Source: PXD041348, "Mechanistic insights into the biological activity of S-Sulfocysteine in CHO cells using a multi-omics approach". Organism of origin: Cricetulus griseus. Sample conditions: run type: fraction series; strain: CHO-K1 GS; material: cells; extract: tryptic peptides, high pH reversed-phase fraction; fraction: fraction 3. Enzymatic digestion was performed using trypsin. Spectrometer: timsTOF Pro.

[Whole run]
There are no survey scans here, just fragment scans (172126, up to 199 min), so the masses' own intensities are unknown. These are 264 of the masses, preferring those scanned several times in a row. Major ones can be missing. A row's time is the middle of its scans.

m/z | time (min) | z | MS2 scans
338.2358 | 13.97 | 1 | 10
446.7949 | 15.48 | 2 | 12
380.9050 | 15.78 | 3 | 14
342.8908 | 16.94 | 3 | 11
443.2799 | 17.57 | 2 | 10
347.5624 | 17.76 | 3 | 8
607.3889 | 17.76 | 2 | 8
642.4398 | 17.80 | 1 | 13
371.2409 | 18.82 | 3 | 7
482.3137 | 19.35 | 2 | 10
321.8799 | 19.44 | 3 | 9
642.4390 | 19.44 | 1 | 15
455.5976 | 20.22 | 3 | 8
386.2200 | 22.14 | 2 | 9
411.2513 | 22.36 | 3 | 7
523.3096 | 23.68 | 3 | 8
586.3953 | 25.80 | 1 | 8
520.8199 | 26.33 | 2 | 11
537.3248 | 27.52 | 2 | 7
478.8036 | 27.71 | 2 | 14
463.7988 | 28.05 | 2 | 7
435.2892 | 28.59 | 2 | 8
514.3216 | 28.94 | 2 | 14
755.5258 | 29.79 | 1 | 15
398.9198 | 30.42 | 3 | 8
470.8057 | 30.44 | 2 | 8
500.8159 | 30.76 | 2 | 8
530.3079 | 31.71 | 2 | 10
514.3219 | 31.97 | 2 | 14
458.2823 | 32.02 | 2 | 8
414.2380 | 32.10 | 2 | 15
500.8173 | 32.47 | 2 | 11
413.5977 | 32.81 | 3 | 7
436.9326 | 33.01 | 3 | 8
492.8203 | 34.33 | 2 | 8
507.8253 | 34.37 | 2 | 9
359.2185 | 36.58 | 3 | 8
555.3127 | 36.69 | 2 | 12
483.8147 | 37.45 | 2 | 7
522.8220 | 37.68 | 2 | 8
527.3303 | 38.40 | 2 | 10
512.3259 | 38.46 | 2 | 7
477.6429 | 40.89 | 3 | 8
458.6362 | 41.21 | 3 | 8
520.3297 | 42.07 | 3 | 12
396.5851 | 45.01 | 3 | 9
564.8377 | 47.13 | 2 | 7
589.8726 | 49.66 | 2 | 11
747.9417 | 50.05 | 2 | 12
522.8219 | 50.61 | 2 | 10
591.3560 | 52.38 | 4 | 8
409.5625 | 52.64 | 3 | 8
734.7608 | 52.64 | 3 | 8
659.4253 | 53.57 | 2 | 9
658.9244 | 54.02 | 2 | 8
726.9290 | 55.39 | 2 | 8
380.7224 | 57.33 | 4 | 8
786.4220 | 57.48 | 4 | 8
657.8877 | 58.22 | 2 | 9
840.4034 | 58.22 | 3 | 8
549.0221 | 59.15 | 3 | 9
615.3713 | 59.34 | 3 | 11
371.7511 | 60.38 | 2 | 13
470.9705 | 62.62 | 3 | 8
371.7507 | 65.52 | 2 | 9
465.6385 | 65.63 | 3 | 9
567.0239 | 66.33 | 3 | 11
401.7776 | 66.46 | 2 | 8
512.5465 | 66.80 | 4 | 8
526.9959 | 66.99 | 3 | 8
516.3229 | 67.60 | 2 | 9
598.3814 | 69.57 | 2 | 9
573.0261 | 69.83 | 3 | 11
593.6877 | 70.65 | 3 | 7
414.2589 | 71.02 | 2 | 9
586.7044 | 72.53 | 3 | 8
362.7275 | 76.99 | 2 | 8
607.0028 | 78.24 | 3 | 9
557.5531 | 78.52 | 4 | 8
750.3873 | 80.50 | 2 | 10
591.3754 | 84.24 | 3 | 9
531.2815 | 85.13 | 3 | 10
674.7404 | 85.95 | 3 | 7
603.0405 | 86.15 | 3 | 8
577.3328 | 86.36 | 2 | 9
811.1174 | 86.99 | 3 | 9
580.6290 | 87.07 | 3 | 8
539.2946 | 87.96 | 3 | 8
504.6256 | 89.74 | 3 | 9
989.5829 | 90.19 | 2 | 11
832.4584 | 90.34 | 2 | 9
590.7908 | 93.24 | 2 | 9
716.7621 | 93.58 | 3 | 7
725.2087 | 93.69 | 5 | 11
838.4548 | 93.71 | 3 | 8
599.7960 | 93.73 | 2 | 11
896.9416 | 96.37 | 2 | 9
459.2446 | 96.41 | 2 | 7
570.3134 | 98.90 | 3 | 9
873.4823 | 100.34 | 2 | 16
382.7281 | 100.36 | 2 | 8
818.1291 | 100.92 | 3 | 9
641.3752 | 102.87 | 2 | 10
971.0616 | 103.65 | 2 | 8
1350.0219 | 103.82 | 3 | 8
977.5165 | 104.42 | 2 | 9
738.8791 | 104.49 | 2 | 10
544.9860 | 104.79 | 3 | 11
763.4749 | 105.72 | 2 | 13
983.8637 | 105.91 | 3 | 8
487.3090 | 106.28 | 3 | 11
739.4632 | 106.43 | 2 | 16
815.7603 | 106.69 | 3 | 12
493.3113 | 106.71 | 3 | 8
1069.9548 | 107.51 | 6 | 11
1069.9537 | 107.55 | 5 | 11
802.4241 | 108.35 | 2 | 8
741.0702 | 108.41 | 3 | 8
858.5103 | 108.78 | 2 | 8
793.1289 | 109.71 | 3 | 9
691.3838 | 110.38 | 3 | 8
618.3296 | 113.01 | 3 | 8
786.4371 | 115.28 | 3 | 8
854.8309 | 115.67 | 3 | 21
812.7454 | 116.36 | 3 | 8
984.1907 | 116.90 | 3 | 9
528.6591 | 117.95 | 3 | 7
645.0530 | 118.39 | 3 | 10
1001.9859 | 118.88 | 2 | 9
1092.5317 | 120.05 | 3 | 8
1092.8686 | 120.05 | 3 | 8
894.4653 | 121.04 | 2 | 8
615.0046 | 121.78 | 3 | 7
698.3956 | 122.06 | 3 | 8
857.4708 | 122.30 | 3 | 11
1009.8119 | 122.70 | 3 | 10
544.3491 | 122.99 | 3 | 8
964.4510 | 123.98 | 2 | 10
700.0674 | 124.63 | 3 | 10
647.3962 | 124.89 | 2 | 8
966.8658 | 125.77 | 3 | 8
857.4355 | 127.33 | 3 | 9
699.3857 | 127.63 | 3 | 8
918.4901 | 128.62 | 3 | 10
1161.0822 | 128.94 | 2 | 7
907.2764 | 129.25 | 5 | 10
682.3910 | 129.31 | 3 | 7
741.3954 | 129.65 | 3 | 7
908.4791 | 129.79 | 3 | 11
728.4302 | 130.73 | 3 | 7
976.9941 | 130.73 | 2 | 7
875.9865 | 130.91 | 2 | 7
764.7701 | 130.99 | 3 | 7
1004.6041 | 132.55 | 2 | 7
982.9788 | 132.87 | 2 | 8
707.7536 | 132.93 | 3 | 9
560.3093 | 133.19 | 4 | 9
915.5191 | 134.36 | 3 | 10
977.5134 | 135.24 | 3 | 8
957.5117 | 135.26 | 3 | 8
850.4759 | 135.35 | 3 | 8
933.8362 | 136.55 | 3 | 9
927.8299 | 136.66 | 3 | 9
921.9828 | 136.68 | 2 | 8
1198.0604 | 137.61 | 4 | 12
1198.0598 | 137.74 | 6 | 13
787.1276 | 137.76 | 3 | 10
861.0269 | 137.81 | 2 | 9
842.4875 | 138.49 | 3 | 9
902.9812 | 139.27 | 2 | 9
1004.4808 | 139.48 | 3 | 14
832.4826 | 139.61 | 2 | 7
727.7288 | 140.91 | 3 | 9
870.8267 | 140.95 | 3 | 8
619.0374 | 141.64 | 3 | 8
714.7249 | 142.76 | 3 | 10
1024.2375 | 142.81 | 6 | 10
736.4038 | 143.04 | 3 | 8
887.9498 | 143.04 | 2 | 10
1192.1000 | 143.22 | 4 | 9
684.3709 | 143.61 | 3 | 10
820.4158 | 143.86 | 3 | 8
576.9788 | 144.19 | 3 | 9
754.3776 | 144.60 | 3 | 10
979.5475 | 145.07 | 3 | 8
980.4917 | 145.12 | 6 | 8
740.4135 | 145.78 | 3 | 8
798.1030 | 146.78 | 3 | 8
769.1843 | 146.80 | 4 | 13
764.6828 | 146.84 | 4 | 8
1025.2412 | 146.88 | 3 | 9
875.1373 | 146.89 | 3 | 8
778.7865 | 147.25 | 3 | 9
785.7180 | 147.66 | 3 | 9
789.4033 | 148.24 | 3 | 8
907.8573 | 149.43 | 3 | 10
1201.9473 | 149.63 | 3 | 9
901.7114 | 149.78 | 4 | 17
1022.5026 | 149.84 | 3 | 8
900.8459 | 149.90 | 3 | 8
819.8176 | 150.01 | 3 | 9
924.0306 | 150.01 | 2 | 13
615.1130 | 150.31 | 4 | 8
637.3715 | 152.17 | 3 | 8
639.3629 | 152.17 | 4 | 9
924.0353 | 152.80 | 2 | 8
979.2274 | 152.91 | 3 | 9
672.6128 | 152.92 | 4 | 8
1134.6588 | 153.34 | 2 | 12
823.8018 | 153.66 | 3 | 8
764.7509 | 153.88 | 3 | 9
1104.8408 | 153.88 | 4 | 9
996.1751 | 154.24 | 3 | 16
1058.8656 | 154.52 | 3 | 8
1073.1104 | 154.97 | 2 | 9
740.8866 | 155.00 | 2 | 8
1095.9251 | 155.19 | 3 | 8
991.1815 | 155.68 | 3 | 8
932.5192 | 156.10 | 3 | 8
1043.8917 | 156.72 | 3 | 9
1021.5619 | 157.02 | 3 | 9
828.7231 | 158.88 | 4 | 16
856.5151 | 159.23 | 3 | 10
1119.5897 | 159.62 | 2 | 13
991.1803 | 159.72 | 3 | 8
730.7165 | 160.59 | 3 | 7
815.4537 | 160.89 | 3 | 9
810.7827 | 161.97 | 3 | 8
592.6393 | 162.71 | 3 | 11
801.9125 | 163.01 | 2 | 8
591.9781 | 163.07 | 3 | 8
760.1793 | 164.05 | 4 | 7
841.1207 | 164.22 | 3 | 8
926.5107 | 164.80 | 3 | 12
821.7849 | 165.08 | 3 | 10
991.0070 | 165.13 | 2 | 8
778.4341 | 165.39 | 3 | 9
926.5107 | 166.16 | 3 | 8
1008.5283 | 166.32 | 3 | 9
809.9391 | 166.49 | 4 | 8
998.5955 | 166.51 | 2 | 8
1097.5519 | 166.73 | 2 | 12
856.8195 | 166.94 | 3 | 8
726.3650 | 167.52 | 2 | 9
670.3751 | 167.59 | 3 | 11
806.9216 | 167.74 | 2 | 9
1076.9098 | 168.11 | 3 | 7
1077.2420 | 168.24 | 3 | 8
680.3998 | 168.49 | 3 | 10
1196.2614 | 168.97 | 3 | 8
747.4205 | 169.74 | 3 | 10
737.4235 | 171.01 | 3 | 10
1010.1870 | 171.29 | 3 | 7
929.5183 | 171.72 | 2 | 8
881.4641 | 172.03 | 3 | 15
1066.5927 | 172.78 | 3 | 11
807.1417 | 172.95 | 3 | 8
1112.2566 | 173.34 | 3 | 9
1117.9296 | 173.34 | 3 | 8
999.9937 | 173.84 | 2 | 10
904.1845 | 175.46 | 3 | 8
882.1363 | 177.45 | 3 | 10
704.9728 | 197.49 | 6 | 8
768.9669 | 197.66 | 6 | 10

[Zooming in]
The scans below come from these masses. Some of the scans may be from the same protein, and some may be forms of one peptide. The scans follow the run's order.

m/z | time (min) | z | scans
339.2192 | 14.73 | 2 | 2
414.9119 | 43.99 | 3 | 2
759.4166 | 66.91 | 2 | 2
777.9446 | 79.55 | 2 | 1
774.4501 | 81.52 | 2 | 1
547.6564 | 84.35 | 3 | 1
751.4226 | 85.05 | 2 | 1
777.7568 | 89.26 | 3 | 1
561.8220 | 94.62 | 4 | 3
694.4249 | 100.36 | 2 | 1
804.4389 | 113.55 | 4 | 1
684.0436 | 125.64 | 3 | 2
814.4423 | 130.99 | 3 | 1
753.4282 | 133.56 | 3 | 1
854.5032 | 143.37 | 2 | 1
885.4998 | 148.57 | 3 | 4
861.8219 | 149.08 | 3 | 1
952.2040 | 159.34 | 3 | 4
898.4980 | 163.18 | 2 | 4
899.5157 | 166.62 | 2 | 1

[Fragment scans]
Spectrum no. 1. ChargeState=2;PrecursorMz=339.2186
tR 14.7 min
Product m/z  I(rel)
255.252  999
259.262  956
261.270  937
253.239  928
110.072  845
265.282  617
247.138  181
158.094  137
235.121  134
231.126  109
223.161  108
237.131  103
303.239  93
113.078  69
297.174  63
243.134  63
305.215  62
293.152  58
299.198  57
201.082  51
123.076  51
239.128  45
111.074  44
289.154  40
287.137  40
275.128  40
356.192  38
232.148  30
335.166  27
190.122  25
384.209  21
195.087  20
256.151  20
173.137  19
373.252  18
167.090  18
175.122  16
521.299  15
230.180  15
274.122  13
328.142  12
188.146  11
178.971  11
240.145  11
Candidate sequences: no reliable match

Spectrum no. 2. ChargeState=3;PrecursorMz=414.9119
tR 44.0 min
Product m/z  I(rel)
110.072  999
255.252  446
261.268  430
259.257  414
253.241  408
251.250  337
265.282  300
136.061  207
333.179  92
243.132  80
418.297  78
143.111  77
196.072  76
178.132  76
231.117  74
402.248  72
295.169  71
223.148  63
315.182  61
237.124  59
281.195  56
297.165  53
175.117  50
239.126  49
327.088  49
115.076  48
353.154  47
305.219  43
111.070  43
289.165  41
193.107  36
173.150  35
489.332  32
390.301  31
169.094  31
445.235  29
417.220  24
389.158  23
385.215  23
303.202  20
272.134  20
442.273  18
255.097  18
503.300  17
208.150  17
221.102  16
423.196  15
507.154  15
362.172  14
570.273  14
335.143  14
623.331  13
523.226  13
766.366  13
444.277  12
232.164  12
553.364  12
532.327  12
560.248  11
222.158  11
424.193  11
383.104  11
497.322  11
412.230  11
Candidate sequences:
1. [TMTpro]-IANTHLNR - 95%
Peak assignments:
immonium H: 110.072
b1: 418.297
y3: 402.248
y1: 175.117
int(NTH): 353.154
y2: 289.165
b2: 489.332
a1: 390.301
y3-NH3: 385.215
y2-NH3: 272.134
int(NTH-H2O): 335.143
y5-NH3: 623.331
int(ANTH): 424.193

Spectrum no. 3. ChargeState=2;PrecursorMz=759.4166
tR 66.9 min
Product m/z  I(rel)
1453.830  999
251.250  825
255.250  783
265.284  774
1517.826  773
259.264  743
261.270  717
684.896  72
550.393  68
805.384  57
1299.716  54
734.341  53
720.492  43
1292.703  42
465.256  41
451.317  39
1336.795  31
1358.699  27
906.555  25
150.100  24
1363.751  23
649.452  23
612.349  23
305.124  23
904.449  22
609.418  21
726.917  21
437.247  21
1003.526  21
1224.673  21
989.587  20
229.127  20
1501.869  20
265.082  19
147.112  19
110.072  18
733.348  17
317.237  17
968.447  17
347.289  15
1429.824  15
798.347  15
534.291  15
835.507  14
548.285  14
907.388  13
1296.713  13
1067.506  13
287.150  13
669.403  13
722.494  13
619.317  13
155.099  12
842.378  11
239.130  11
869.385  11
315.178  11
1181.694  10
Candidate sequences:
1. [TMTpro]-C[Carbamidomethyl]M[Oxidation]ADAVVK[TMTpro] - 90%
Peak assignments:
precursor: 1517.826
y2: 550.393
b5-CH4SO: 805.384
b4-CH4SO: 734.341
y4: 720.492
y1: 451.317
y6: 906.555
y3: 649.452
b6-CH4SO: 904.449
a1: 437.247
y7-CH4SO: 989.587
b6: 968.447
b4: 798.347
y5: 835.507
b7: 1067.506
b3-CH4SO: 619.317
b5: 869.385

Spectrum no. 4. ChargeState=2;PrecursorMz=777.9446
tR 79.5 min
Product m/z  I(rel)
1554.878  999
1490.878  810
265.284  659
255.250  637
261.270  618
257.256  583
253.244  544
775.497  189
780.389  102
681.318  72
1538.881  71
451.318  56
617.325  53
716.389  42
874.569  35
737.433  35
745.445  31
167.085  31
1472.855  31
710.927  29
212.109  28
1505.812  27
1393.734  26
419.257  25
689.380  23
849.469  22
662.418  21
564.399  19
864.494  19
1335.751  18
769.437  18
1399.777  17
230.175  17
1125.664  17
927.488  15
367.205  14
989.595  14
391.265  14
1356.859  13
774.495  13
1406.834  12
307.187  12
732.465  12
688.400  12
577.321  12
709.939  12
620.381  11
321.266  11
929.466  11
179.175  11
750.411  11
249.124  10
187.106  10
Candidate sequences:
1. [TMTpro]-NM[Oxidation]DVPNIK[TMTpro] - 85%
2. something else - 15%
Peak assignments:
precursor: 1554.878
y4: 775.497
b4: 780.389
b3: 681.318
y1: 451.318
b3-CH4SO: 617.325
b4-CH4SO: 716.389
y5: 874.569
b1: 419.257
y2: 564.399
precursor-NH3++: 769.437
b6-CH4SO: 927.488
y6: 989.595
a1: 391.265

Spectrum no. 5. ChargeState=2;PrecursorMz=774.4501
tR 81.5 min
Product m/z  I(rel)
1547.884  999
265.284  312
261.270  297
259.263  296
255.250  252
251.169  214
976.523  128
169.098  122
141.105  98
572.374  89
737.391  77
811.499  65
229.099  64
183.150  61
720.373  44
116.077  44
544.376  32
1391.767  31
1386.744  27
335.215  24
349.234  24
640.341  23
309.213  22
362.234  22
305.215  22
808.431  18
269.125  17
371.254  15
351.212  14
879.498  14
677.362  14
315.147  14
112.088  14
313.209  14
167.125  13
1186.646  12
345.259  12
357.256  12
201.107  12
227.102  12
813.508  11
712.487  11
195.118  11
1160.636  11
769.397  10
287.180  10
Candidate sequences:
1. [TMTpro]-GPLPAAPPAAPER - 90%
Peak assignments:
precursor: 1547.884
y10: 976.523
b3: 572.374
y7: 737.391
b6: 811.499
y7-NH3: 720.373
a3: 544.376
y6: 640.341
b1: 362.234
intact tag: 305.215
y8: 808.431
immonium R-NH3: 112.088
y12: 1186.646

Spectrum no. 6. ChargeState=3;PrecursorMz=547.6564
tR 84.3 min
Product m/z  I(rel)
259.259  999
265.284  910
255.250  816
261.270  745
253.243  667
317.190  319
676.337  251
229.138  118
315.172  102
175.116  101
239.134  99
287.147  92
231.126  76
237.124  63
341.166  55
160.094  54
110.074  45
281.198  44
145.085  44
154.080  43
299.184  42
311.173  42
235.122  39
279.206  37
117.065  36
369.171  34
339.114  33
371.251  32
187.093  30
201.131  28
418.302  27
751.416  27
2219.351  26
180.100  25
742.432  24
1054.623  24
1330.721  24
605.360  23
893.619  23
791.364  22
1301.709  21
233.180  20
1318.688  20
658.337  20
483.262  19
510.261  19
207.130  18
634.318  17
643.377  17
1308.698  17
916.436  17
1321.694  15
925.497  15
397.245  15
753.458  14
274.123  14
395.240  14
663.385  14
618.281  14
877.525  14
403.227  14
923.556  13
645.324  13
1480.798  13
Candidate sequences:
1. [TMTpro]-LK[TMTpro]DSWVER - 90%
Peak assignments:
y5: 676.337
y1: 175.116
y6: 791.364
y3: 403.227

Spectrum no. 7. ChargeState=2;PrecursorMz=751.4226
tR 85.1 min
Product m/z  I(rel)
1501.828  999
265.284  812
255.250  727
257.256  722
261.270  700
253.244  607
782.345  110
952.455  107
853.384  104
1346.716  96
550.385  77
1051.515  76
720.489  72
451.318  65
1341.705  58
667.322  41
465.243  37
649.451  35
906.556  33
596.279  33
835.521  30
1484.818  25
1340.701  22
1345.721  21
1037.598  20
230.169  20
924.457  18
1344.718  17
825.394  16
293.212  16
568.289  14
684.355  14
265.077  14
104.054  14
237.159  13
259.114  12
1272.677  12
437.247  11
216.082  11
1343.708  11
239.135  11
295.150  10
Against scan 3, this peptide measures about 15.99 Da lighter. Recurring here: that scan's y1, y2, y3, y4, y5 and y6. Moved by the same mass: that scan's b4 to 782.345, b5 to 853.384, b6 to 952.455, b7 to 1051.515.
Candidate sequences:
1. [TMTpro]-C[Carbamidomethyl]MADAVVK[TMTpro] - 90%
Peak assignments:
precursor: 1501.828
b4: 782.345
b6: 952.455
b5: 853.384
y2: 550.385
b7: 1051.515
y4: 720.489
y1: 451.318
b3: 667.322
b1: 465.243
y3: 649.451
y6: 906.556
b2: 596.279
y5: 835.521
y7: 1037.598
a6: 924.457
a5: 825.394
a2: 568.289
immonium M: 104.054
a1: 437.247

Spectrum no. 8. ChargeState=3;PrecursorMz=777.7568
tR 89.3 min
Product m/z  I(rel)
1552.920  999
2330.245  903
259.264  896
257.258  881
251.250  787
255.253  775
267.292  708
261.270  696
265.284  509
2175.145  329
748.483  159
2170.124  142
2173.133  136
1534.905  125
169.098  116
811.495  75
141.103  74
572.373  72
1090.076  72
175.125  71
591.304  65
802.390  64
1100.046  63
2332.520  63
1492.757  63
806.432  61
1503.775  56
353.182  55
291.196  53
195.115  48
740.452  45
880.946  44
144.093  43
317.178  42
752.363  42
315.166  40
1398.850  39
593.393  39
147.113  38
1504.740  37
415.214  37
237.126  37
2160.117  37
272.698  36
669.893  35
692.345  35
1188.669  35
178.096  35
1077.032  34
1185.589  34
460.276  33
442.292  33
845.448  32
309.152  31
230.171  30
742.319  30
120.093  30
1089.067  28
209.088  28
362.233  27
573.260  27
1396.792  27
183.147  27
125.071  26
Against scan 5, this peptide measures about 783.36 Da heavier. Recurring here: that scan's b1, b3 and b6.
Candidate sequences:
1. [TMTpro]-GPLPAAPPAAPERQPSWER - 90%
Peak assignments:
b6: 811.495
b3: 572.373
y6: 802.390
b5: 740.452
y13-NH3++: 752.363
b1: 362.233

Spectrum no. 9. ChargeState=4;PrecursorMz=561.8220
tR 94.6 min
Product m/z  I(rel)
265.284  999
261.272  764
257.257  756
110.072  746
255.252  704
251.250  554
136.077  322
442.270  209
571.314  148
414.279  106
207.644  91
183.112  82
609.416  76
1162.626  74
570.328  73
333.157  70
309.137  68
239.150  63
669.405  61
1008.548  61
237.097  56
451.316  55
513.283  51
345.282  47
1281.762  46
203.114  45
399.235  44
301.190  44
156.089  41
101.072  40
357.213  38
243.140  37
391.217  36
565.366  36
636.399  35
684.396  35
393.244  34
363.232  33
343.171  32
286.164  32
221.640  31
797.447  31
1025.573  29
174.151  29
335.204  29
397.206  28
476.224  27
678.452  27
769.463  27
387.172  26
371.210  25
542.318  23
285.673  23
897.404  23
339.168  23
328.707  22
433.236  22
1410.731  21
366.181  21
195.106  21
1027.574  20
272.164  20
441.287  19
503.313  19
Candidate sequences:
1. [TMTpro]-HQVQIDHYLGLANK[TMTpro] - 99%
Peak assignments:
immonium H: 110.072
immonium Y: 136.077
b1: 442.270
a1: 414.279
b7: 1162.626
b2: 570.328
b3: 669.405
b6-NH3: 1008.548
y1: 451.316
b6++: 513.283
b4++: 399.235
immonium Q: 101.072
y2: 565.366
y3: 636.399
b1++: 221.640
b4: 797.447
b6: 1025.573
b3++: 335.204
a4: 769.463
b2++: 285.673

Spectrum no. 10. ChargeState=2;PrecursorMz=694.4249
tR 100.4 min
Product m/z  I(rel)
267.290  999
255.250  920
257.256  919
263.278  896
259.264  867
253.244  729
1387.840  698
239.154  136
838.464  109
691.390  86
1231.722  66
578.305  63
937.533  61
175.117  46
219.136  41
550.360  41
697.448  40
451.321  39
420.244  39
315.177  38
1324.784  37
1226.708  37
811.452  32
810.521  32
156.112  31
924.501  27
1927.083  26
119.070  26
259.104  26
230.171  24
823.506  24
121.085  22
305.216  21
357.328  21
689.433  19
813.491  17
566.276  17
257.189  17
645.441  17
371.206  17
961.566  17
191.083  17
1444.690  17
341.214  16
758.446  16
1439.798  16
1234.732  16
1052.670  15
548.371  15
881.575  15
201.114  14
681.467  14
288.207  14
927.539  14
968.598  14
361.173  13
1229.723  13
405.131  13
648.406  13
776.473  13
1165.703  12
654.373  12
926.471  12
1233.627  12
Candidate sequences:
1. [TMTpro]-DSALFVK[TMTpro] - 90%
Peak assignments:
precursor: 1387.840
b5: 838.464
b4: 691.390
b3: 578.305
b6: 937.533
y3: 697.448
y1: 451.321
b1: 420.244
intact tag: 305.216
y5: 881.575
y6: 968.598

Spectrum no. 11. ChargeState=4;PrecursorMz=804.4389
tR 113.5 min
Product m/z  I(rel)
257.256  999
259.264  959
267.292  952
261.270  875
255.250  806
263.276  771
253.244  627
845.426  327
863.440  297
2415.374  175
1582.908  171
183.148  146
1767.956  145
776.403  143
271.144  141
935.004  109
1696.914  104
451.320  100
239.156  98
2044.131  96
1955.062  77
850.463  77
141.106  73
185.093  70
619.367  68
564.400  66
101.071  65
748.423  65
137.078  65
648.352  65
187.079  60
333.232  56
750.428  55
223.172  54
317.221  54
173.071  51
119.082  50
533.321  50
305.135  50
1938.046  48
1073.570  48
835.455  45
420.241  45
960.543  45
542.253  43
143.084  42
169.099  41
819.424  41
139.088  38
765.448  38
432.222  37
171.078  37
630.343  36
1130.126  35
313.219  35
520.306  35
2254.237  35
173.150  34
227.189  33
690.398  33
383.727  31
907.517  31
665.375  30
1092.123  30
Candidate sequences:
1. [TMTpro]-DLDQSPLVSSTADSPSRPPPPPAFK[TMTpro] - 90%
Peak assignments:
b5-H2O: 845.426
b5: 863.440
y14: 1767.956
b4: 776.403
y15++: 935.004
y13: 1696.914
y1: 451.320
immonium Q: 101.071
b3: 648.352
b2: 533.321
y16-H2O: 1938.046
b7: 1073.570
b1: 420.241
b3-H2O: 630.343
y10-H2O++: 690.398

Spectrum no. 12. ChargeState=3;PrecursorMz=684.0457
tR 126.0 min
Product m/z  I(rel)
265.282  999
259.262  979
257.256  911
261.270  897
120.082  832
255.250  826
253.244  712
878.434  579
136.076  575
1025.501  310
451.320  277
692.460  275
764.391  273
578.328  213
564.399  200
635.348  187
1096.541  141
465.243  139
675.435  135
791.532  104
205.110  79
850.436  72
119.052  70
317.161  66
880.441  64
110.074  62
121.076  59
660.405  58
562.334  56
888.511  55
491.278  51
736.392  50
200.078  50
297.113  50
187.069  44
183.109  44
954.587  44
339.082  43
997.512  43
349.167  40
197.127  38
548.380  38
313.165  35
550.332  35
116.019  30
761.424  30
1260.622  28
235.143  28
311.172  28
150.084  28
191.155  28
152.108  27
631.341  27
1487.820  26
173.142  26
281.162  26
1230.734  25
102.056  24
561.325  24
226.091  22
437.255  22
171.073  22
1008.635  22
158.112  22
Candidate sequences:
1. [TMTpro]-C[Carbamidomethyl]IGENFAYVQIK[TMTpro] - 99%
Peak assignments:
immonium F: 120.082
b5: 878.434
immonium Y: 136.076
b6: 1025.501
y1: 451.320
y3: 692.460
b4: 764.391
b2: 578.328
y2: 564.399
b3: 635.348
b7: 1096.541
b1: 465.243
y3-NH3: 675.435
y4: 791.532
a5: 850.436
a4: 736.392
y5: 954.587
a6: 997.512
a2: 550.332
immonium E: 102.056

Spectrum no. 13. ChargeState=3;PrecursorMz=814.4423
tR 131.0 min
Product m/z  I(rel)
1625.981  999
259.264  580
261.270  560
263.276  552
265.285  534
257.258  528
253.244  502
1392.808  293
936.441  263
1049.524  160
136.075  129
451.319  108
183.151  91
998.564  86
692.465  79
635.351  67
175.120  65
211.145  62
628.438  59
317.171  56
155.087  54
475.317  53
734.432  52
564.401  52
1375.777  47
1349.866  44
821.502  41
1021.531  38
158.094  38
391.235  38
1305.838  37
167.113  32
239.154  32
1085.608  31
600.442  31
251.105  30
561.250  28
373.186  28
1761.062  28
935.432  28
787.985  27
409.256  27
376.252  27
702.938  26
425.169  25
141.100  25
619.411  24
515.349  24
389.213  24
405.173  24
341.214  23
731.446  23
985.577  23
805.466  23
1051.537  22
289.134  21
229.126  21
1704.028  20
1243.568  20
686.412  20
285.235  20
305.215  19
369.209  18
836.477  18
Candidate sequences:
1. [TMTpro]-AVC[Carbamidomethyl]GEDLPPLTYEQLK[TMTpro] - 99%
Peak assignments:
y9: 1392.808
b6: 936.441
b7: 1049.524
immonium Y: 136.075
y1: 451.319
y3: 692.465
b3: 635.351
b2: 475.317
y2: 564.401
y9-NH3: 1375.777
y4: 821.502
a7: 1021.531
y6: 1085.608
b1: 376.252
intact tag: 305.215

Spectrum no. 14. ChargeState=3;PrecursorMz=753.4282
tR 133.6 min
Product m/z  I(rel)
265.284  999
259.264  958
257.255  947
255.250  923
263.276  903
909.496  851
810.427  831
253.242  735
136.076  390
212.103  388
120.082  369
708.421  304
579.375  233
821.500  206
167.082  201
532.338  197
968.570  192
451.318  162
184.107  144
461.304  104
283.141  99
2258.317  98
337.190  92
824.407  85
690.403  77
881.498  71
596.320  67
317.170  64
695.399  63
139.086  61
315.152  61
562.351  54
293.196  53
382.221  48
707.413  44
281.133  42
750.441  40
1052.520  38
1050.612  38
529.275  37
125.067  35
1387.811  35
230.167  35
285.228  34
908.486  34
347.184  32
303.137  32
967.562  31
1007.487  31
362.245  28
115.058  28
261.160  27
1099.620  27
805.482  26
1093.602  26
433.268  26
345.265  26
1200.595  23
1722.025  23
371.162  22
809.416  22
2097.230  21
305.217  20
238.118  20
Candidate sequences:
1. [TMTpro]-GVAYDVPNAVFLEQK[TMTpro] - 99%
Peak assignments:
b6: 909.496
b5: 810.427
immonium Y: 136.076
immonium F: 120.082
y3: 708.421
y2: 579.375
y4: 821.500
b3: 532.338
y5: 968.570
y1: 451.318
b2: 461.304
int(PNA): 283.141
y3-H2O: 690.403
a6: 881.498
b4: 695.399
y2-NH3: 562.351
y6-NH3: 1050.612
int(PNAVF): 529.275

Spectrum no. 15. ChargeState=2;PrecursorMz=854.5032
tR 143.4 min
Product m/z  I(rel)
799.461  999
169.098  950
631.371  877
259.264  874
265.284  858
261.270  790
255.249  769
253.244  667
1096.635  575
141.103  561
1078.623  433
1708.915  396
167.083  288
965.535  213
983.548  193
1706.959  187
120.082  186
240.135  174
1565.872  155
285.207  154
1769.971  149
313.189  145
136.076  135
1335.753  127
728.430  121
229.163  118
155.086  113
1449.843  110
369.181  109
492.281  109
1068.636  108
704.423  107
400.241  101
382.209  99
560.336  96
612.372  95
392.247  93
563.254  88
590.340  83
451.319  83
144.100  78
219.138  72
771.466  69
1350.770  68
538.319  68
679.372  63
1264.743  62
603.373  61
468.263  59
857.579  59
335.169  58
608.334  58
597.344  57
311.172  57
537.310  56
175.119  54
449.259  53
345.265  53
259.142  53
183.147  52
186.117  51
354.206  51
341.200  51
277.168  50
Candidate sequences:
1. [TMTpro]-SPAAPAPSLPAAAAVL - 99%
Peak assignments:
b6: 799.461
b4: 631.371
b9: 1096.635
b9-H2O: 1078.623
b8-H2O: 965.535
b8: 983.548
int(PAA): 240.135
int(AAAV): 313.189
b12: 1335.753
b5: 728.430
a9: 1068.636
int(PAAAA): 382.209
b3: 560.336
y7: 612.372
b1: 392.247
a6: 771.466
b11: 1264.743
int(AAPA): 311.172

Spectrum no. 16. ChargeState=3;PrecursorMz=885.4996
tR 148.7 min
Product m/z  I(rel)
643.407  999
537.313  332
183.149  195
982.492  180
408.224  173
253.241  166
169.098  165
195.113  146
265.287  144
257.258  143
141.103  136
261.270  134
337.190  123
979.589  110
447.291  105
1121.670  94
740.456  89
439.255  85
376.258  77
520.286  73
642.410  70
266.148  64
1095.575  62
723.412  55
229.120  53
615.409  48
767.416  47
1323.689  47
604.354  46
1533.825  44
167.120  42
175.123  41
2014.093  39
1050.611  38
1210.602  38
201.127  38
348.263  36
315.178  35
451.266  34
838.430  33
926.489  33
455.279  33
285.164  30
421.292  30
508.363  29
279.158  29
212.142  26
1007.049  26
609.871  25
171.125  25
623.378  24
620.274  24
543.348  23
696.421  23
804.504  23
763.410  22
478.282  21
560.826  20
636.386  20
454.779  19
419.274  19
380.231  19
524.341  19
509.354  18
Candidate sequences:
1. [TMTpro]-AAPVPPAAAAPLLDLGSDSVPPAPR - 99%
Peak assignments:
b4: 643.407
y5: 537.313
y10: 982.492
int(PPAAA): 408.224
int(AP): 169.098
int(PP): 195.113
int(AP-CO): 141.103
b8: 979.589
b2: 447.291
b10: 1121.670
b5: 740.456
int(PLLD): 439.255
y5-NH3: 520.286
int(PPA): 266.148
y11: 1095.575
y7: 723.412
int(LD): 229.120
a4: 615.409
y15++: 767.416
y13: 1323.689
y15: 1533.825
b9: 1050.611
y12: 1210.602
y8: 838.430
y6: 636.386

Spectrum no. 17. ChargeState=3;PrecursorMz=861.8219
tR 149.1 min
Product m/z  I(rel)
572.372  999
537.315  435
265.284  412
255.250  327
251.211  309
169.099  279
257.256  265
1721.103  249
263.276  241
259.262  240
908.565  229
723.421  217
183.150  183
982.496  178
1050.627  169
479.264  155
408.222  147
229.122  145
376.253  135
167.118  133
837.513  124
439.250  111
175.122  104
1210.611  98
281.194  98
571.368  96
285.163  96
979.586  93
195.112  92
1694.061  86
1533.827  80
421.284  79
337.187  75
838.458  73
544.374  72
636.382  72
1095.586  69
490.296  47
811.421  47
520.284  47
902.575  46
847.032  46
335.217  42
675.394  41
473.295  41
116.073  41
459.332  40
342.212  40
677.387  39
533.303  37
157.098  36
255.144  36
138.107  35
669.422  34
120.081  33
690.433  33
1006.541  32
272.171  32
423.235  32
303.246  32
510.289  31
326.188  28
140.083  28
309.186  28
Relative to scan 16, the neutral mass is about 71.03 Da lighter. Recurring here: that scan's y5, y6, y7, y10, y11, y12 and y15. Shifted by that mass: scan 16's b2 to 376.253 (b1 here), b4 to 572.372 (b3 here), b5 to 669.422 (b4 here), b8 to 908.565 (b7 here), b9 to 979.586 (b8 here).
Candidate sequences:
1. [TMTpro]-APVPPAAAAPLLDLGSDSVPPAPR - 99%
Peak assignments:
b3: 572.372
y5: 537.315
int(PA): 169.099
b7: 908.565
y7: 723.421
y10: 982.496
b9: 1050.627
int(PPAAAA): 479.264
int(PPAAA): 408.222
b1: 376.253
int(PP-CO): 167.118
b6: 837.513
y1: 175.122
y12: 1210.611
b8: 979.586
int(PP): 195.112
y15: 1533.827
int(PPAA): 337.187
y8: 838.458
a3: 544.374
y6: 636.382
y11: 1095.586
y5-NH3: 520.284
b2: 473.295
y2-NH3: 255.144
b4: 669.422
y21++: 1006.541
y2: 272.171
y4-NH3: 423.235
y3-NH3: 326.188

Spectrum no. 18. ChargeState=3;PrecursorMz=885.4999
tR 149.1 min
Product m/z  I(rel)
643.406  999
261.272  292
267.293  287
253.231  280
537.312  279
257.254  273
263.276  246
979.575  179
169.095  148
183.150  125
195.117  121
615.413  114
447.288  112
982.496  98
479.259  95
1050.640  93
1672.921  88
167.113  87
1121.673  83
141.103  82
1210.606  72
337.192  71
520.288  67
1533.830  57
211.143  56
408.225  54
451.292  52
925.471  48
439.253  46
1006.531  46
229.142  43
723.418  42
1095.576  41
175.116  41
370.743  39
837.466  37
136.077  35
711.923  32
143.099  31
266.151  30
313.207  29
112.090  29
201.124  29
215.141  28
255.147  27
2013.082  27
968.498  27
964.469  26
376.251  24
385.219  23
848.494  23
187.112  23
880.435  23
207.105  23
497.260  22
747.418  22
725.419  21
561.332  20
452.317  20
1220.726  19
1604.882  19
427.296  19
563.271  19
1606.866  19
The same precursor as scan 16 and at about the same time. Shared peaks include that scan's b8, b10, y5, y7, y10, y11, y12 and y15.
Candidate sequences:
1. [TMTpro]-AAPVPPAAAAPLLDLGSDSVPPAPR - 99%
Peak assignments:
b4: 643.406
y5: 537.312
b8: 979.575
int(AP): 169.095
int(PL-CO): 183.150
a4: 615.413
b2: 447.288
y10: 982.496
int(PPAAAA): 479.259
b9: 1050.640
b10: 1121.673
int(AP-CO): 141.103
y12: 1210.606
y5-NH3: 520.288
y15: 1533.830
int(PL): 211.143
int(PPAAA): 408.225
y9: 925.471
int(PLLD): 439.253
y21++: 1006.531
y7: 723.418
y11: 1095.576
y1: 175.116
int(PPA): 266.151
y2-NH3: 255.147
y10-H2O: 964.469
b1: 376.251
y16: 1604.882

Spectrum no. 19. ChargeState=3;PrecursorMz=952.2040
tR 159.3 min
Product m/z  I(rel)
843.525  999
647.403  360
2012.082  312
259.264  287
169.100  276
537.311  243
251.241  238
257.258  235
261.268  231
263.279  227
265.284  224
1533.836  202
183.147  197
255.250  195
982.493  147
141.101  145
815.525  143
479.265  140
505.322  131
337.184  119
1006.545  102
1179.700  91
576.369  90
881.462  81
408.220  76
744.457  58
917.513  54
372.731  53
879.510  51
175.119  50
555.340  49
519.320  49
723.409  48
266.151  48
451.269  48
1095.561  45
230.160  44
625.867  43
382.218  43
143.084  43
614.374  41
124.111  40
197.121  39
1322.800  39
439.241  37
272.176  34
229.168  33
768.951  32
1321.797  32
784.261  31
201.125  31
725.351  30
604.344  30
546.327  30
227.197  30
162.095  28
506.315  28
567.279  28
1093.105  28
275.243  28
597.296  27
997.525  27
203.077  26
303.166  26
Compared with scan 18, this peptide measures about 200.11 Da heavier. Shared peaks include that scan's y1, y5, y7, y10, y11, y15 and y21++. Moved by the same mass: that scan's b1 to 576.369 (b3 here), b2 to 647.403 (b4 here), b4 to 843.525 (b6 here), b8 to 1179.700 (b10 here), b10 to 1321.797 (b12 here).
Candidate sequences:
1. [TMTpro]-LSAAPVPPAAAAPLLDLGSDSVPPAPR - 99%
Peak assignments:
b6: 843.525
b4: 647.403
y21: 2012.082
y5: 537.311
y15: 1533.836
y10: 982.493
a6: 815.525
b2: 505.322
int(PPAA): 337.184
y21++: 1006.545
b10: 1179.700
b3: 576.369
b5: 744.457
y1: 175.119
y7: 723.409
int(PPA): 266.151
y11: 1095.561
b12 M+1: 1322.800
y2: 272.176
b12: 1321.797
y12-NH3++: 597.296
y21-H2O++: 997.525

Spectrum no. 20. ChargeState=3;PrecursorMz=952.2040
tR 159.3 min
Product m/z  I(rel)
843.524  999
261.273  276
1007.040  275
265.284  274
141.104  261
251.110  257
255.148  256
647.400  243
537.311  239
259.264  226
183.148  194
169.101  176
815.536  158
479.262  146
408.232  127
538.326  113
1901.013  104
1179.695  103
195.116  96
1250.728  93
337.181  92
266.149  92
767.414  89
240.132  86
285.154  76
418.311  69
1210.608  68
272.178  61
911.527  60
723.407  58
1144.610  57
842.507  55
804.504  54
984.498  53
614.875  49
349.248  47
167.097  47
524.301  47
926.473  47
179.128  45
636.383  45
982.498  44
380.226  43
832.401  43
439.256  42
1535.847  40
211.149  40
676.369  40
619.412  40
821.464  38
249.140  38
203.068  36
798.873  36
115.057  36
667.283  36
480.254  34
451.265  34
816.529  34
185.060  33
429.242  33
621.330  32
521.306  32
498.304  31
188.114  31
The same precursor as scan 19 and at about the same time. Shared peaks include scan 19's b4, b6, b10, y5, y7 and y10.
Candidate sequences:
1. [TMTpro]-LSAAPVPPAAAAPLLDLGSDSVPPAPR - 90%
Peak assignments:
b6: 843.524
y2-NH3: 255.148
b4: 647.400
y5: 537.311
int(PPAAAA): 479.262
b10: 1179.695
b11: 1250.728
int(PPA): 266.149
y15++: 767.414
int(AAP): 240.132
int(AAAA): 285.154
y12: 1210.608
y7: 723.407
y6: 636.383
y10: 982.498
int(PLLD): 439.256

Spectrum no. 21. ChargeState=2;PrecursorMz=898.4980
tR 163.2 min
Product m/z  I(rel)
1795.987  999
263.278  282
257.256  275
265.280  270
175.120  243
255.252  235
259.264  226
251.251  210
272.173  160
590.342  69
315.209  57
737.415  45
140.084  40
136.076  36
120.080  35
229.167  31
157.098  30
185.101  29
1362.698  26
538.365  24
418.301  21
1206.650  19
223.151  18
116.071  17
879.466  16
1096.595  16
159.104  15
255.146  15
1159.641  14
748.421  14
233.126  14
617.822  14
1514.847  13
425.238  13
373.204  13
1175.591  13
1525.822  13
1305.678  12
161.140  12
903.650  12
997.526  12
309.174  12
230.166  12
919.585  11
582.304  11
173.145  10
Candidate sequences:
1. [TMTpro]-LGDFPYVSILDPR - 99%
Peak assignments:
precursor: 1795.987
y1: 175.120
y2: 272.173
b3: 590.342
b4: 737.415
immonium Y: 136.076
immonium F: 120.080
b1: 418.301
y10: 1206.650
b7: 1096.595
y2-NH3: 255.146
b6: 997.526

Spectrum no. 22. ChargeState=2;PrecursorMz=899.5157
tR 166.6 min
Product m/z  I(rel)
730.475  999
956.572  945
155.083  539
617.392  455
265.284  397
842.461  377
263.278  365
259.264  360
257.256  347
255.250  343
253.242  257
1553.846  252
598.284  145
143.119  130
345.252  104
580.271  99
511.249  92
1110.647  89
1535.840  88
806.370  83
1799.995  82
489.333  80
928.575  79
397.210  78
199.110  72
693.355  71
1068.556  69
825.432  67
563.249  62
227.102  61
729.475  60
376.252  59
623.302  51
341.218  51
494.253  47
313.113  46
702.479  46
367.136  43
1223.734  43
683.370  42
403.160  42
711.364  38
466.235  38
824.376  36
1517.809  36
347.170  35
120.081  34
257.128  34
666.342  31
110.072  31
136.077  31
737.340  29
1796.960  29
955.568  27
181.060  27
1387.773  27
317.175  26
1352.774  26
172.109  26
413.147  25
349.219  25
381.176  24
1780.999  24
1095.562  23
Candidate sequences:
1. [TMTpro]-ALQLPEPGLENSLI - 99%
Peak assignments:
b4: 730.475
b6: 956.572
int(PG): 155.083
b3: 617.392
y8: 842.461
b12: 1553.846
int(PGLENS): 598.284
int(PGLEN): 511.249
b8: 1110.647
b12-H2O: 1535.840
b2: 489.333
a6: 928.575
int(EPGL): 397.210
y10: 1068.556
y8-NH3: 825.432
int(PE): 227.102
b1: 376.252
int(PEPGLE): 623.302
a4: 702.479
b9: 1223.734
b10: 1352.774
int(PEPG): 381.176

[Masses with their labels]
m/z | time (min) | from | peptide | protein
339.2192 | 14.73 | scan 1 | unknown | -
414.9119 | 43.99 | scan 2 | [TMTpro]-IANTHLNR | Kif23
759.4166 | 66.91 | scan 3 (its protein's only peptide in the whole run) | [TMTpro]-C[Carbamidomethyl]M[Oxidation]ADAVVK[TMTpro] | MICOS complex subunit MIC10 (A0A061IEJ4) (rests on one peptide)
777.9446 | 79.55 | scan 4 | [TMTpro]-NM[Oxidation]DVPNIK[TMTpro] | Eif5a2
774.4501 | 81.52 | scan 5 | [TMTpro]-GPLPAAPPAAPER | Rtn4
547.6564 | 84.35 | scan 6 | [TMTpro]-LK[TMTpro]DSWVER | Lanosterol 14-alpha demethylase (G3GXG4)
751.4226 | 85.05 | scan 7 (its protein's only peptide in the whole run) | [TMTpro]-C[Carbamidomethyl]MADAVVK[TMTpro] | MICOS complex subunit MIC10 (A0A061IEJ4) (rests on one peptide)
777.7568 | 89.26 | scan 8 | [TMTpro]-GPLPAAPPAAPERQPSWER | Rtn4
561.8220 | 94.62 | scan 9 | [TMTpro]-HQVQIDHYLGLANK[TMTpro] | Rtn4
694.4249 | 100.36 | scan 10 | [TMTpro]-DSALFVK[TMTpro] | Cdc42ep4
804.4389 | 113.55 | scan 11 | [TMTpro]-DLDQSPLVSSTADSPSRPPPPPAFK[TMTpro] | Rtn4
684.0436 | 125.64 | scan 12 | [TMTpro]-C[Carbamidomethyl]IGENFAYVQIK[TMTpro] | Lanosterol 14-alpha demethylase (G3GXG4)
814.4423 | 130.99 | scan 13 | [TMTpro]-AVC[Carbamidomethyl]GEDLPPLTYEQLK[TMTpro] | Lanosterol 14-alpha demethylase (G3GXG4)
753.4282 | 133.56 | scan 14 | [TMTpro]-GVAYDVPNAVFLEQK[TMTpro] | Lanosterol 14-alpha demethylase (G3GXG4)
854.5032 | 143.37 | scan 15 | [TMTpro]-SPAAPAPSLPAAAAVL | Rtn4
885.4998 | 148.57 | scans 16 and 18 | [TMTpro]-AAPVPPAAAAPLLDLGSDSVPPAPR | Rtn4
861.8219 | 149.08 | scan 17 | [TMTpro]-APVPPAAAAPLLDLGSDSVPPAPR | Rtn4
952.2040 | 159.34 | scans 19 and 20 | [TMTpro]-LSAAPVPPAAAAPLLDLGSDSVPPAPR | Rtn4
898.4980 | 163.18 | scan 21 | [TMTpro]-LGDFPYVSILDPR | Ubxn7
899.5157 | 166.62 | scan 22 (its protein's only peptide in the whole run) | [TMTpro]-ALQLPEPGLENSLI | Transmembrane protein 126A (A0A061IB23) (rests on one peptide)

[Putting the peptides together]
- Scans 5, 8, 9, 11, 15, 16, 17, 18, 19 and 20: 8 peptides of Reticulon (Rtn4, A0A8C2M971). These scans cover residues 3-27, 67-128 and 1138-1151 of its 1172 residues.
- Scans 6, 12, 13 and 14: 4 peptides of Lanosterol 14-alpha demethylase (LOC100762189, G3GXG4). These scans cover residues 142-156, 343-358, 411-418 and 449-460 of its 503 residues.